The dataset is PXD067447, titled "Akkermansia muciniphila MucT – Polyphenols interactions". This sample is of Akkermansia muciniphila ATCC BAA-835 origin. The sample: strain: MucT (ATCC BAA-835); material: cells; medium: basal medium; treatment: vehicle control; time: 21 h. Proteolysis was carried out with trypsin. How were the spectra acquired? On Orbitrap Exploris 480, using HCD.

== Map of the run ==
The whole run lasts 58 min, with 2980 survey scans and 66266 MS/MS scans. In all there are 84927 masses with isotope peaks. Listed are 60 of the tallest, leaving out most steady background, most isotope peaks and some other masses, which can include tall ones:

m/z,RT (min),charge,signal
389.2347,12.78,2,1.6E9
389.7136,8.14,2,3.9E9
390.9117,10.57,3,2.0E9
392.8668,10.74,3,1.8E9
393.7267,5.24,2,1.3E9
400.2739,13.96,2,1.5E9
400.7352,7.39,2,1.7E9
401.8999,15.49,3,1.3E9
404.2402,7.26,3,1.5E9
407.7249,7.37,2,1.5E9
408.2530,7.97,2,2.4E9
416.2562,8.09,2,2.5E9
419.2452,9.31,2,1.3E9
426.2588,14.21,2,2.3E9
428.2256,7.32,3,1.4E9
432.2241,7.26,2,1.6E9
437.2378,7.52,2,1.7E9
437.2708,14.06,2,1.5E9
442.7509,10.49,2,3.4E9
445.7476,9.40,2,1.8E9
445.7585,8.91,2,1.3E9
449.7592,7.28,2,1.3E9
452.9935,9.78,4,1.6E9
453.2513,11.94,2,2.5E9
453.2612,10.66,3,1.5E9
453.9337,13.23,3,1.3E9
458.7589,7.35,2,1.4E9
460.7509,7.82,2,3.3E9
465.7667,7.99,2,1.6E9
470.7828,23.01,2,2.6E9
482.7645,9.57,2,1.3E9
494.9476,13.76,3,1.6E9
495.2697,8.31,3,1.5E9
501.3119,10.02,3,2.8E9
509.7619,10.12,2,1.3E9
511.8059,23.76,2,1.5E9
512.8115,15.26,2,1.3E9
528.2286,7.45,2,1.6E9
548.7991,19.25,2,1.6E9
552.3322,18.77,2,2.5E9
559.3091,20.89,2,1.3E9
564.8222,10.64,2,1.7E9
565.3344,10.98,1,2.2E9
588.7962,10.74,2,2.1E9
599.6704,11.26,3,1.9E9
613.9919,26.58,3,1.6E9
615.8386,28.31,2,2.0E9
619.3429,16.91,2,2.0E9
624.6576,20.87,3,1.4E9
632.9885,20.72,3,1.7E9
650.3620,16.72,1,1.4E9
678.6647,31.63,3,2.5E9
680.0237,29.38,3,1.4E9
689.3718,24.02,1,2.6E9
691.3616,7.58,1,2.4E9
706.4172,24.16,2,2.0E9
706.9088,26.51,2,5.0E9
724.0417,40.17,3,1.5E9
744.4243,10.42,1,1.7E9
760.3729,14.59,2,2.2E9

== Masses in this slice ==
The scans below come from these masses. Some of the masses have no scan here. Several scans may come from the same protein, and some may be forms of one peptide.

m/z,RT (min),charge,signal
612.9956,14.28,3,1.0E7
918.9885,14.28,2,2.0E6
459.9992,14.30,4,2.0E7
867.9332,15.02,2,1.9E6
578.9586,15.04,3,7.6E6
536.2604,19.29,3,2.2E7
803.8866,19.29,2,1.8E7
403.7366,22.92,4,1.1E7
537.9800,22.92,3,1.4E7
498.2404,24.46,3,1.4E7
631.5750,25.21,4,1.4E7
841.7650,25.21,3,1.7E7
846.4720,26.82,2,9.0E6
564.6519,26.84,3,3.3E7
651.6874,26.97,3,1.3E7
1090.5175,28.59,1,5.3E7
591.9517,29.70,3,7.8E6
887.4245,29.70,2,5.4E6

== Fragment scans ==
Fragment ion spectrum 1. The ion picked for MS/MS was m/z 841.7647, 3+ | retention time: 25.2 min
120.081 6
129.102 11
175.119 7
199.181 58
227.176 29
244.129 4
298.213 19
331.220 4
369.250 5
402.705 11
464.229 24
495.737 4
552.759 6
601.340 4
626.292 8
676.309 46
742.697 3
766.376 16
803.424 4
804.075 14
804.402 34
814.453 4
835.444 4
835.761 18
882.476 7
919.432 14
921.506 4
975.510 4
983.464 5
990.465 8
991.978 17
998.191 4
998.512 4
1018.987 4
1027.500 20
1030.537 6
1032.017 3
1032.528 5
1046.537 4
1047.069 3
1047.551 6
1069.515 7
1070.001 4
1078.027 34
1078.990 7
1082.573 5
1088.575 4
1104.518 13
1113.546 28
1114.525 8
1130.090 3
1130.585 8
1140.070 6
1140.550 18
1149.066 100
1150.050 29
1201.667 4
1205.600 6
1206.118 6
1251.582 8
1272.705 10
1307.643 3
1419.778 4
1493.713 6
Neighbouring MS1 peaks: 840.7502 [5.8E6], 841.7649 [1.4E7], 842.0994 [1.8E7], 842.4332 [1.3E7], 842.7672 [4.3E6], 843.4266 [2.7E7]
Peaks accounted for: {"175.12": "y1", "464.23": "y4", "676.31": "y6", "804.40": "y7", "402.71": "y7++", "919.43": "y8", "990.47": "y9", "495.74": "y9++", "1104.52": "y10", "552.76": "y10++", "1251.58": "y11", "626.29": "y11++", "991.98": "y18++", "1027.50": "y19++", "1078.03": "y20++", "1113.55": "y21++", "742.70": "y21+++", "1149.07": "y22++", "1205.60": "y23++", "804.08": "y23+++", "227.18": "b2", "298.21": "b3", "369.25": "b4", "1088.58": "b11", "1201.67": "b12", "601.34": "b12++", "1272.71": "b13", "1419.78": "b14", "1030.54": "b20++", "766.38": "y14-H2O++", "983.46": "y18-NH3++", "1018.99": "y19-NH3++", "1069.52": "y20-NH3++", "1140.55": "y22-NH3++", "199.18": "a2", "835.76": "p-H2O+++", "244.13": "DK internal", "120.08": "imm(F)"}
Sequence: LIAATAGYRGNLAFNADKPDGTMR 99%
From: GDP-L-fucose synthase (fcl, B2URI8)

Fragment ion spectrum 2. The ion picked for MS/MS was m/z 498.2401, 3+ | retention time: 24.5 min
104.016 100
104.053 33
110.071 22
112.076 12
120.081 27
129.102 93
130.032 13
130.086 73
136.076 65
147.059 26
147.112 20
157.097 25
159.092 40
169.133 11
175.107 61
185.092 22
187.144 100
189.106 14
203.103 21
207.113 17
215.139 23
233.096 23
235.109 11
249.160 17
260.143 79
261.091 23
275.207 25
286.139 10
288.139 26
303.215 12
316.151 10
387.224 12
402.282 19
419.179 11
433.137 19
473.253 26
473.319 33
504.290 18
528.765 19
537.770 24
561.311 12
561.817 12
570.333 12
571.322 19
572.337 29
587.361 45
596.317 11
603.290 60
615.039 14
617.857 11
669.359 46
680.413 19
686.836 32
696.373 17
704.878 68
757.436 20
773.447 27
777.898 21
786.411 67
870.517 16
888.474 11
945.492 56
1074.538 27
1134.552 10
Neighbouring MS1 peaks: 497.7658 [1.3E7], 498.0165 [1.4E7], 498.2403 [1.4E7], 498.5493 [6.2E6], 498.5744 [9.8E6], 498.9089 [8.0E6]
Peaks accounted for: {"147.11": "y1", "303.22": "y2", "402.28": "y3", "473.32": "y4", "587.36": "y5", "773.45": "y6", "387.22": "y6++", "888.47": "y7", "945.49": "y8", "473.25": "y8++", "1074.54": "y9", "537.77": "y9++", "603.29": "y10++", "288.14": "b2", "419.18": "b3", "129.10": "y1-H2O", "130.09": "y1-NH3", "570.33": "y5-NH3", "528.77": "y9-H2O++", "147.06": "a1", "260.14": "a2", "433.14": "MEGD internal", "104.05": "imm(M)", "159.09": "imm(W)"}
Sequence: C[+71.0371]LMEGDWNAVRK 70%
From: GDP-L-fucose synthase (fcl, B2URI8), if the peptide is right

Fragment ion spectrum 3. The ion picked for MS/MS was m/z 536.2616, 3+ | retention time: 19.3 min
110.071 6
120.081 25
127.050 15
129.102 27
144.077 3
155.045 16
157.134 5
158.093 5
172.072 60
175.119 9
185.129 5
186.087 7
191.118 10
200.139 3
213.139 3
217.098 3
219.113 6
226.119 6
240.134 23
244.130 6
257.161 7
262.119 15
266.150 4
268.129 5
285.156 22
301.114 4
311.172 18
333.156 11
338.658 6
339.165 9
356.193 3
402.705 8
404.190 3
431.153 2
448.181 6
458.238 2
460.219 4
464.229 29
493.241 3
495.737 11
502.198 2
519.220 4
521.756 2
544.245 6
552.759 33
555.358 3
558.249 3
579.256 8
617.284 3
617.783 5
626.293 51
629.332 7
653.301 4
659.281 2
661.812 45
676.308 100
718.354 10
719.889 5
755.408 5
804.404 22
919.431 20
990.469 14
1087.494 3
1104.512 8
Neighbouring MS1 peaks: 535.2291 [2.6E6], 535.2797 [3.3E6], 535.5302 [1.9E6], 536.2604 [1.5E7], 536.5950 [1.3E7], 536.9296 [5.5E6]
Compared with scan 1, this peptide measures about 916.51 Da lighter. The peaks in common include that scan's y7, y7++, y8, y9, y9++, y10, y10++ and y11++. Moved by the same mass: scan 1's b11 to 172.07 (b2 here), b12 to 285.16 (b3 here), b13 to 356.19 (b4 here).
Peaks accounted for: {"175.12": "y1", "464.23": "y4", "579.26": "y5", "676.31": "y6", "338.66": "y6++", "804.40": "y7", "402.71": "y7++", "919.43": "y8", "460.22": "y8++", "990.47": "y9", "495.74": "y9++", "1104.51": "y10", "552.76": "y10++", "626.29": "y11++", "661.81": "y12++", "718.35": "y13++", "172.07": "b2", "285.16": "b3", "356.19": "b4", "158.09": "y1-NH3", "659.28": "y6-NH3", "1087.49": "y10-NH3", "544.25": "y10-NH3++", "617.28": "y11-H2O++", "617.78": "y11-NH3++", "653.30": "y12-NH3++", "155.05": "b2-NH3", "268.13": "b3-NH3", "339.17": "b4-NH3", "144.08": "a2", "257.16": "a3", "157.13": "LA-CO internal", "185.13": "LA internal", "186.09": "NA internal", "191.12": "AF-CO internal", "219.11": "AF internal", "244.13": "DK internal", "262.12": "FN internal", "301.11": "NAD internal", "333.16": "AFN internal", "404.19": "AFNA internal", "448.18": "FNAD internal", "502.20": "PDGTM internal", "120.08": "imm(F)"}
Sequence: GNLAFNADKPDGTMR 99%
From: GDP-L-fucose synthase (fcl, B2URI8)

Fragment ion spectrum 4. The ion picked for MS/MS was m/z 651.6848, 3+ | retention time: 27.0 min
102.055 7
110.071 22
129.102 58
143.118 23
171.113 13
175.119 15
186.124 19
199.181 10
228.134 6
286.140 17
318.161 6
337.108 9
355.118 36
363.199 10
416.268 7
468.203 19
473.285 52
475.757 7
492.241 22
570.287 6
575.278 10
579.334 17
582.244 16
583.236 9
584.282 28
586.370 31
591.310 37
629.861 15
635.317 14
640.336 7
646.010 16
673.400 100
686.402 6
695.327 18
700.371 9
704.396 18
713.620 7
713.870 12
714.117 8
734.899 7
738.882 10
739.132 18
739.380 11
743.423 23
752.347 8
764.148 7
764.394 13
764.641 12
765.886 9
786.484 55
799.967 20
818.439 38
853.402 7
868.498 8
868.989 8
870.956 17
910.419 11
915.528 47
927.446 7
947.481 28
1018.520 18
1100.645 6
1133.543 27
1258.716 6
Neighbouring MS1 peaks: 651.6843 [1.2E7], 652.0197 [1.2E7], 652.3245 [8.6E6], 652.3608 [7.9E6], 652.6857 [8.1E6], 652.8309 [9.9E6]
Peaks accounted for: {"175.12": "y1", "473.29": "y5", "586.37": "y6", "673.40": "y7", "786.48": "y8", "915.53": "y9", "1100.65": "y11", "1258.72": "y13", "629.86": "y13++", "686.40": "y14++", "743.42": "y15++", "799.97": "y16++", "868.50": "y17++", "579.33": "y17+++", "355.12": "b3", "468.20": "b4", "582.24": "b5", "695.33": "b6", "752.35": "b7", "853.40": "b8", "910.42": "b9", "584.28": "b11++", "337.11": "b3-H2O", "575.28": "b11-H2O++", "646.01": "p-NH3+++", "186.12": "GK internal", "228.13": "IN internal", "102.06": "imm(E)", "110.07": "imm(H)"}
Sequence: NCHINIGTGKEISIGGLAR 99%
From: GDP-L-fucose synthase (fcl, B2URI8)
Looks chimeric with: GLDAENLVESTR [z=2] - b2 171.11, b3 286.14, y3 363.20, y4 492.24, y5 591.31, y6 704.40, y7 818.44, y8 947.48, y9 1018.52, y10 1133.54

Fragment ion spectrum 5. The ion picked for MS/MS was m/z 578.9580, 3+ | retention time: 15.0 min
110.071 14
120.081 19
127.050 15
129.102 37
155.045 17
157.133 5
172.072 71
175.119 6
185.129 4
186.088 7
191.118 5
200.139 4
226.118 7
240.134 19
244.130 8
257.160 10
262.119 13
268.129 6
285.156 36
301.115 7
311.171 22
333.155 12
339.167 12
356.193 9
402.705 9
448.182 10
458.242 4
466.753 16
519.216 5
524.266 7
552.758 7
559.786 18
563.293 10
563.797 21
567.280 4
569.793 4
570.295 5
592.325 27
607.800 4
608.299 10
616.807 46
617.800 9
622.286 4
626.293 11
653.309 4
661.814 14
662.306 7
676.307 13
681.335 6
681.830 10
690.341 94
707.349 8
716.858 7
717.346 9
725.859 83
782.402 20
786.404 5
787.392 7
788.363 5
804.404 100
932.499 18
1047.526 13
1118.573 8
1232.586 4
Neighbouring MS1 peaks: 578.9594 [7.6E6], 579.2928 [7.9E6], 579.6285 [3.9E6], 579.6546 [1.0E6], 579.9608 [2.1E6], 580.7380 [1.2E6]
Against scan 3, the neutral mass is about 128.09 Da heavier. The peaks in common include that scan's b2, b3 and b4. Shifted by that mass, divided by the ion's charge: scan 3's y4 to 592.33 (y5 here), y5 to 707.35 (y6 here), y6 to 804.40 (y7 here), y6++ to 402.71 (y7++ here), y7 to 932.50 (y8 here).
Peaks accounted for: {"592.33": "y5", "707.35": "y6", "804.40": "y7", "402.71": "y7++", "932.50": "y8", "466.75": "y8++", "1047.53": "y9", "524.27": "y9++", "1118.57": "y10", "559.79": "y10++", "616.81": "y11++", "690.34": "y12++", "725.86": "y13++", "782.40": "y14++", "172.07": "b2", "285.16": "b3", "356.19": "b4", "129.10": "y1-H2O", "458.24": "y8-NH3++", "607.80": "y11-H2O++", "608.30": "y11-NH3++", "681.34": "y12-H2O++", "681.83": "y12-NH3++", "716.86": "y13-H2O++", "717.35": "y13-NH3++", "155.05": "b2-NH3", "268.13": "b3-NH3", "339.17": "b4-NH3", "257.16": "a3", "157.13": "LA-CO internal", "185.13": "LA internal", "186.09": "NA internal", "244.13": "DK internal", "262.12": "FN internal", "301.12": "NAD internal", "333.16": "AFN internal", "448.18": "FNAD internal", "120.08": "imm(F)"}
Sequence: GNLAFNADKPDGTMRK 99%
From: GDP-L-fucose synthase (fcl, B2URI8)

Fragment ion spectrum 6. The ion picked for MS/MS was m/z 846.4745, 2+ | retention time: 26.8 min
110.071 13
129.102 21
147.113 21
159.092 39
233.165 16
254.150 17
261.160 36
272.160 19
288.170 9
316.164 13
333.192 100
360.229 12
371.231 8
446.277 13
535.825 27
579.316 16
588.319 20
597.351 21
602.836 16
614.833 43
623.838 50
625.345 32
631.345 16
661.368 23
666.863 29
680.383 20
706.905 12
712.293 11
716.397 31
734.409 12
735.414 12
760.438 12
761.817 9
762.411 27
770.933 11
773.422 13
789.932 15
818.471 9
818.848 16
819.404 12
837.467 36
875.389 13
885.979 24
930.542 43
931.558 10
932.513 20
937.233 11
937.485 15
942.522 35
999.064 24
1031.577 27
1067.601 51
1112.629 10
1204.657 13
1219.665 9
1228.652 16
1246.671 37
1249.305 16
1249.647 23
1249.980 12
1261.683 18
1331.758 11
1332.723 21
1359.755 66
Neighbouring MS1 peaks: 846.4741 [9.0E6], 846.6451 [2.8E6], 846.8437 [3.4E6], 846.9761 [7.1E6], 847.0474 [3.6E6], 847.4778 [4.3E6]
Peaks accounted for: {"147.11": "y1", "333.19": "y2", "446.28": "y3", "661.37": "y6", "760.44": "y7", "930.54": "y9", "1067.60": "y10", "1204.66": "y11", "602.84": "y11++", "1261.68": "y12", "631.35": "y12++", "1332.72": "y13", "666.86": "y13++", "716.40": "y14++", "789.93": "y15++", "261.16": "b2", "360.23": "b3", "625.35": "b6", "762.41": "b7", "932.51": "b9", "1031.58": "b10", "588.32": "b12++", "1246.67": "b13", "623.84": "b13++", "1359.76": "b14", "680.38": "b14++", "773.42": "b15++", "129.10": "y1-H2O", "316.16": "y2-NH3", "579.32": "b12-H2O++", "1228.65": "b13-H2O", "614.83": "b13-H2O++", "233.17": "a2", "597.35": "a6", "734.41": "a7", "1331.76": "a14", "837.47": "p-H2O++", "254.15": "SAI-H2O internal", "272.16": "SAI internal", "110.07": "imm(H)", "159.09": "imm(W)"}
Sequence: IFVAGHHGLVGSAIWK 99%
From: GDP-L-fucose synthase (fcl, B2URI8)

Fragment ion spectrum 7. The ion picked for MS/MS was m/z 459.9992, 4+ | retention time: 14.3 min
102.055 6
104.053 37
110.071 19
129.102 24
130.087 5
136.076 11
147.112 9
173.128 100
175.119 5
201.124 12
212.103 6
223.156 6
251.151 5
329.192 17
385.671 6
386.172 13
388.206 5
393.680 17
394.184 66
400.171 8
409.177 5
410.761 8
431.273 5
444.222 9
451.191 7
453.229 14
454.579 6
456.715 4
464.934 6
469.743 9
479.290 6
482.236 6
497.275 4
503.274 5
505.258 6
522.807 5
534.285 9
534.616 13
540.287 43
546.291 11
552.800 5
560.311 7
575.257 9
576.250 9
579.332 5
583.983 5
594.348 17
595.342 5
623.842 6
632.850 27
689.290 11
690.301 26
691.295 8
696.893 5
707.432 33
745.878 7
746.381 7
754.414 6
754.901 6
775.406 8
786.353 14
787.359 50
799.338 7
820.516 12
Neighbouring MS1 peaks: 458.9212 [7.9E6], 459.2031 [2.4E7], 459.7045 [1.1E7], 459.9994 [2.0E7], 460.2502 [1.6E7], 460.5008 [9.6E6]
Peaks accounted for: {"147.11": "y1", "594.35": "y5", "707.43": "y6", "820.52": "y7", "410.76": "y7++", "479.29": "y8++", "522.81": "y9++", "632.85": "y11++", "696.89": "y12++", "464.93": "y12+++", "754.41": "y13++", "503.27": "y13+++", "546.29": "y14+++", "583.98": "y15+++", "201.12": "b2", "129.10": "y1-H2O", "130.09": "y1-NH3", "623.84": "y11-H2O++", "173.13": "a2", "102.06": "imm(E)", "110.07": "imm(H)", "136.08": "imm(Y)"}
Sequence: SLEDKGYSHLIGRPHK 99%
From: GDP-L-fucose synthase (fcl, B2URI8)
Looks chimeric with: MPNMDGPR [z=2] - y1 175.12, y3 329.19, y4 444.22, y5 575.26, y7 786.35

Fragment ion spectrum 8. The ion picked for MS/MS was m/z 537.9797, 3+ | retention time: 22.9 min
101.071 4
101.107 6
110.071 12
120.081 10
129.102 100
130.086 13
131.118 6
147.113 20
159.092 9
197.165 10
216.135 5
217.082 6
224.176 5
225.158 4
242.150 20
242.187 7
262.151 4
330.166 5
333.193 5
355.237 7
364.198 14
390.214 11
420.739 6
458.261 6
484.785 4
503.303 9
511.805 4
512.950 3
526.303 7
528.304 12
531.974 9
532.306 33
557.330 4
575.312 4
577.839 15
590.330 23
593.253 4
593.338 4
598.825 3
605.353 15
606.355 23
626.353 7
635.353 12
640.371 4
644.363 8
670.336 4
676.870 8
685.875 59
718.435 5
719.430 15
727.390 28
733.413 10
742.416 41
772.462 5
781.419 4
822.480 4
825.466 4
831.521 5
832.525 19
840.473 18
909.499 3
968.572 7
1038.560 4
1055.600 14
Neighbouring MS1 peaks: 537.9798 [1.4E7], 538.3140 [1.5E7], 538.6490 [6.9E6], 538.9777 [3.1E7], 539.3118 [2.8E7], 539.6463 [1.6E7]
Peaks accounted for: {"147.11": "y1", "333.19": "y2", "390.21": "y3", "503.30": "y4", "590.33": "y5", "727.39": "y6", "364.20": "y6++", "840.47": "y7", "420.74": "y7++", "968.57": "y8", "484.79": "y8++", "1055.60": "y9", "528.30": "y9++", "577.84": "y10++", "635.35": "y11++", "685.88": "y12++", "742.42": "y13++", "242.19": "b2", "458.26": "b4", "557.33": "b5", "644.36": "b6", "772.46": "b7", "511.81": "b9++", "640.37": "b12++", "733.41": "b13++", "129.10": "y1-H2O", "130.09": "y1-NH3", "676.87": "y12-H2O++", "224.18": "b2-H2O", "225.16": "b2-NH3", "626.35": "b6-H2O", "101.11": "a1", "531.97": "p-H2O+++", "532.31": "p-NH3+++", "216.14": "SK internal", "217.08": "TD internal", "330.17": "LTD internal", "110.07": "imm(H)", "159.09": "imm(W)"}
Sequence: KLTDVSKLHSLGWK 99%
From: GDP-L-fucose synthase (fcl, B2URI8)
Looks chimeric with: LQILPVHPR [z=2] - b2 242.15, b3 355.24, y5 605.35, y6 718.44, y7 831.52

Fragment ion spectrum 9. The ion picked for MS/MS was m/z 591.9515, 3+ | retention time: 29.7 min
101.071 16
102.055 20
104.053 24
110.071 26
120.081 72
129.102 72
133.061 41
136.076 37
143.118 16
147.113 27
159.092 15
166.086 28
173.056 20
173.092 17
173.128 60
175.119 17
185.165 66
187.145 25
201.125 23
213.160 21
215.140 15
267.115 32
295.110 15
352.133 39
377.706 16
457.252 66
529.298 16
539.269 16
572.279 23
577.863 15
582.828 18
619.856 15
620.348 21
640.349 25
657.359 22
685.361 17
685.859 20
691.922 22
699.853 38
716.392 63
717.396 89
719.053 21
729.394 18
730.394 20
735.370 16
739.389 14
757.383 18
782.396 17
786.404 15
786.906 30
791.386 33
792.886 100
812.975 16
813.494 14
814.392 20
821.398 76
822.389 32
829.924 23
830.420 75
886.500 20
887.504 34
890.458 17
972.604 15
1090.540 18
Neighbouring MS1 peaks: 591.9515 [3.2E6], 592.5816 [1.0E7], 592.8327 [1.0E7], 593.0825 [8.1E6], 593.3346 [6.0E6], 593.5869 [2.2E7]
Peaks accounted for: {"133.06": "y1", "782.40": "b5", "699.85": "b10++", "735.37": "b11++", "792.89": "b12++", "821.40": "b13++", "173.06": "y2-NH3", "102.06": "imm(E)", "104.05": "imm(M)", "136.08": "imm(Y)", "159.09": "imm(W)"}
Sequence: IYRWYLSRMEADGN 90%
From: GDP-L-fucose synthase (fcl, B2URI8)

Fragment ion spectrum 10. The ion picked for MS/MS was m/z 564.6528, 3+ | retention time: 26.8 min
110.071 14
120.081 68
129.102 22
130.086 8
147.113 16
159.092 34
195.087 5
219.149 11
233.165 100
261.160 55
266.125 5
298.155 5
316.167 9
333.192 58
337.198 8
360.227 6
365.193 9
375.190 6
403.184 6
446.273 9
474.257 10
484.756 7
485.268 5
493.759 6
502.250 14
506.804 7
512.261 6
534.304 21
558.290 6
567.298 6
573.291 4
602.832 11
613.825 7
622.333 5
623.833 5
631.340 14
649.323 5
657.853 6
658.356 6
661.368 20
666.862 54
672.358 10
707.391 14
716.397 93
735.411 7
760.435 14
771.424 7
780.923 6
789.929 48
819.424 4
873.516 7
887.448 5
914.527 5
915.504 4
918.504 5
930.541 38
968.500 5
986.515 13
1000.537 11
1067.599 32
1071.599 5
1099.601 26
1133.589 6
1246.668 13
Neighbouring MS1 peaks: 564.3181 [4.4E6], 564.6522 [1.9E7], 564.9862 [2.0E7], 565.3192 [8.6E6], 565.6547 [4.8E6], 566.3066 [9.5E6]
The same neutral mass as scan 6, in a different charge state and at about the same time. Shared peaks include scan 6's y7, y9, y10, y11++, y12++, y13++, y14++ and y15++.
Peaks accounted for: {"147.11": "y1", "333.19": "y2", "446.27": "y3", "661.37": "y6", "760.44": "y7", "873.52": "y8", "930.54": "y9", "1067.60": "y10", "534.30": "y10++", "602.83": "y11++", "631.34": "y12++", "666.86": "y13++", "716.40": "y14++", "789.93": "y15++", "261.16": "b2", "360.23": "b3", "819.42": "b8", "1246.67": "b13", "623.83": "b13++", "129.10": "y1-H2O", "130.09": "y1-NH3", "316.17": "y2-NH3", "622.33": "y12-H2O++", "657.85": "y13-H2O++", "658.36": "y13-NH3++", "707.39": "y14-H2O++", "780.92": "y15-H2O++", "233.17": "a2", "195.09": "GH internal", "266.13": "AGH internal", "365.19": "VAGH internal", "403.18": "AGHH internal", "110.07": "imm(H)", "120.08": "imm(F)", "159.09": "imm(W)"}
Sequence: IFVAGHHGLVGSAIWK 99%
From: GDP-L-fucose synthase (fcl, B2URI8)

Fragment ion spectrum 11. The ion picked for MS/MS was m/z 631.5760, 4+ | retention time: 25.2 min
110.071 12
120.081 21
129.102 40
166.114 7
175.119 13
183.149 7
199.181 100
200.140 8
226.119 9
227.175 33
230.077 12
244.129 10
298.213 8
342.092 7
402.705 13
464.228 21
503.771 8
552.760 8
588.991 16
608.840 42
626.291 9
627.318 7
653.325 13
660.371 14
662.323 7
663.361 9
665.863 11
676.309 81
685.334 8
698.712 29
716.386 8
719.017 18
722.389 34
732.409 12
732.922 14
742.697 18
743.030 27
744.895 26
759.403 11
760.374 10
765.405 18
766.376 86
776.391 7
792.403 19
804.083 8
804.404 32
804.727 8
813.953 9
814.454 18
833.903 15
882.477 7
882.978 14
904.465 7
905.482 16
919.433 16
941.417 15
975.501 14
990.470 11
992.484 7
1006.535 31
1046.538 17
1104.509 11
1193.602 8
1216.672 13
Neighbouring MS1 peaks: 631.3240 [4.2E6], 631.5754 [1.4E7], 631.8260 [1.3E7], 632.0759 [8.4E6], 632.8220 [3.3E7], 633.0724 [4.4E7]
Same neutral mass as scan 1, at another charge and at about the same time. Shared peaks include scan 1's y7, y7++, y8, y9, y10, y10++, y11++ and y21+++.
Peaks accounted for: {"175.12": "y1", "464.23": "y4", "676.31": "y6", "804.40": "y7", "402.71": "y7++", "919.43": "y8", "990.47": "y9", "1104.51": "y10", "552.76": "y10++", "626.29": "y11++", "685.33": "y19+++", "719.02": "y20+++", "742.70": "y21+++", "766.38": "y22+++", "227.18": "b2", "298.21": "b3", "199.18": "a2", "627.32": "p-NH3++++", "244.13": "DK internal", "120.08": "imm(F)", "743.03": "y21+++ iso1"}
Sequence: LIAATAGYRGNLAFNADKPDGTMR 99%
From: GDP-L-fucose synthase (fcl, B2URI8)

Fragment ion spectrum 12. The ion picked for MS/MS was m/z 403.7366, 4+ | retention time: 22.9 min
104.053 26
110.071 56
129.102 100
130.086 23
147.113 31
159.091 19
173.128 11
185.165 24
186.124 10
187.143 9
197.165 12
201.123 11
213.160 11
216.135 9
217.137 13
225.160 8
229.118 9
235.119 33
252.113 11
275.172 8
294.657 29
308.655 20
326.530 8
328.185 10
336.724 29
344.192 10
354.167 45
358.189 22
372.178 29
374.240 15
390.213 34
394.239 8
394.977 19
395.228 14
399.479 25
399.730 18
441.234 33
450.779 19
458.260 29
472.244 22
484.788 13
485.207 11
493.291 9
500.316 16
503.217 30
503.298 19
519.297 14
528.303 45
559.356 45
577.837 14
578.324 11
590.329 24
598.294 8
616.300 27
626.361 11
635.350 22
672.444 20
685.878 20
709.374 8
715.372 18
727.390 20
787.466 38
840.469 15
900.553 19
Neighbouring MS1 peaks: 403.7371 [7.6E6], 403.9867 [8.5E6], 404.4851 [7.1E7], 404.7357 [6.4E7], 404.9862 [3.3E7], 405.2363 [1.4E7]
Same neutral mass as scan 8, in a different charge state and at about the same time. The peaks in common include scan 8's y5, y6, y7, y8++, y9++, y10++, y11++ and y12++.
Peaks accounted for: {"147.11": "y1", "390.21": "y3", "503.30": "y4", "590.33": "y5", "727.39": "y6", "840.47": "y7", "484.79": "y8++", "528.30": "y9++", "577.84": "y10++", "635.35": "y11++", "685.88": "y12++", "458.26": "b4", "129.10": "y1-H2O", "130.09": "y1-NH3", "709.37": "y6-H2O", "519.30": "y9-H2O++", "225.16": "b2-NH3", "441.23": "b4-NH3", "399.48": "p-NH3++++", "110.07": "imm(H)", "159.09": "imm(W)", "399.73": "p-NH3++++ iso1"}
Sequence: KLTDVSKLHSLGWK 99%
From: GDP-L-fucose synthase (fcl, B2URI8)
Looks chimeric with: HPHMIVLDLGKVQK [z=4] - b2 235.12, y2 275.17, b3 372.18, y3 374.24, b4 503.22, y5 559.36, b5 616.30, y6 672.44, b6 715.37, y7 787.47, y8 900.55

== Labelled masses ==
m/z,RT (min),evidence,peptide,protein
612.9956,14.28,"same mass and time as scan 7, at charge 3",SLEDKGYSHLIGRPHK,fcl
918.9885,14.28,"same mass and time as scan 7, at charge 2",SLEDKGYSHLIGRPHK,fcl
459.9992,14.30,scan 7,SLEDKGYSHLIGRPHK,fcl
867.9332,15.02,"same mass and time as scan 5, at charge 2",GNLAFNADKPDGTMRK,fcl
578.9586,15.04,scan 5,GNLAFNADKPDGTMRK,fcl
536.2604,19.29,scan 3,GNLAFNADKPDGTMR,fcl
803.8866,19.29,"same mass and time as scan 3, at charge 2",GNLAFNADKPDGTMR,fcl
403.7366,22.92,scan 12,KLTDVSKLHSLGWK,fcl
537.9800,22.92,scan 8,KLTDVSKLHSLGWK,fcl
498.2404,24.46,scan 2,C[+71.0371]LMEGDWNAVRK (uncertain),"fcl, if the peptide is right"
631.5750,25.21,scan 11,LIAATAGYRGNLAFNADKPDGTMR,fcl
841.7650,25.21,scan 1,LIAATAGYRGNLAFNADKPDGTMR,fcl
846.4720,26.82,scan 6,IFVAGHHGLVGSAIWK,fcl
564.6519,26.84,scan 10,IFVAGHHGLVGSAIWK,fcl
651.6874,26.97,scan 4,NCHINIGTGKEISIGGLAR,fcl
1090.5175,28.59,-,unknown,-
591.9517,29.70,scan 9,IYRWYLSRMEADGN,fcl
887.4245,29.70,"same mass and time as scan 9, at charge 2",IYRWYLSRMEADGN,fcl

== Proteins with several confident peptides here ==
- Scans 1, 3, 4, 5, 6, 7, 8, 9, 10, 11 and 12: 8 peptides of GDP-L-fucose synthase (fcl, B2URI8). These scans cover residues 7-38, 281-337 and 349-362 of its 362 residues. Scan 2 may belong here too.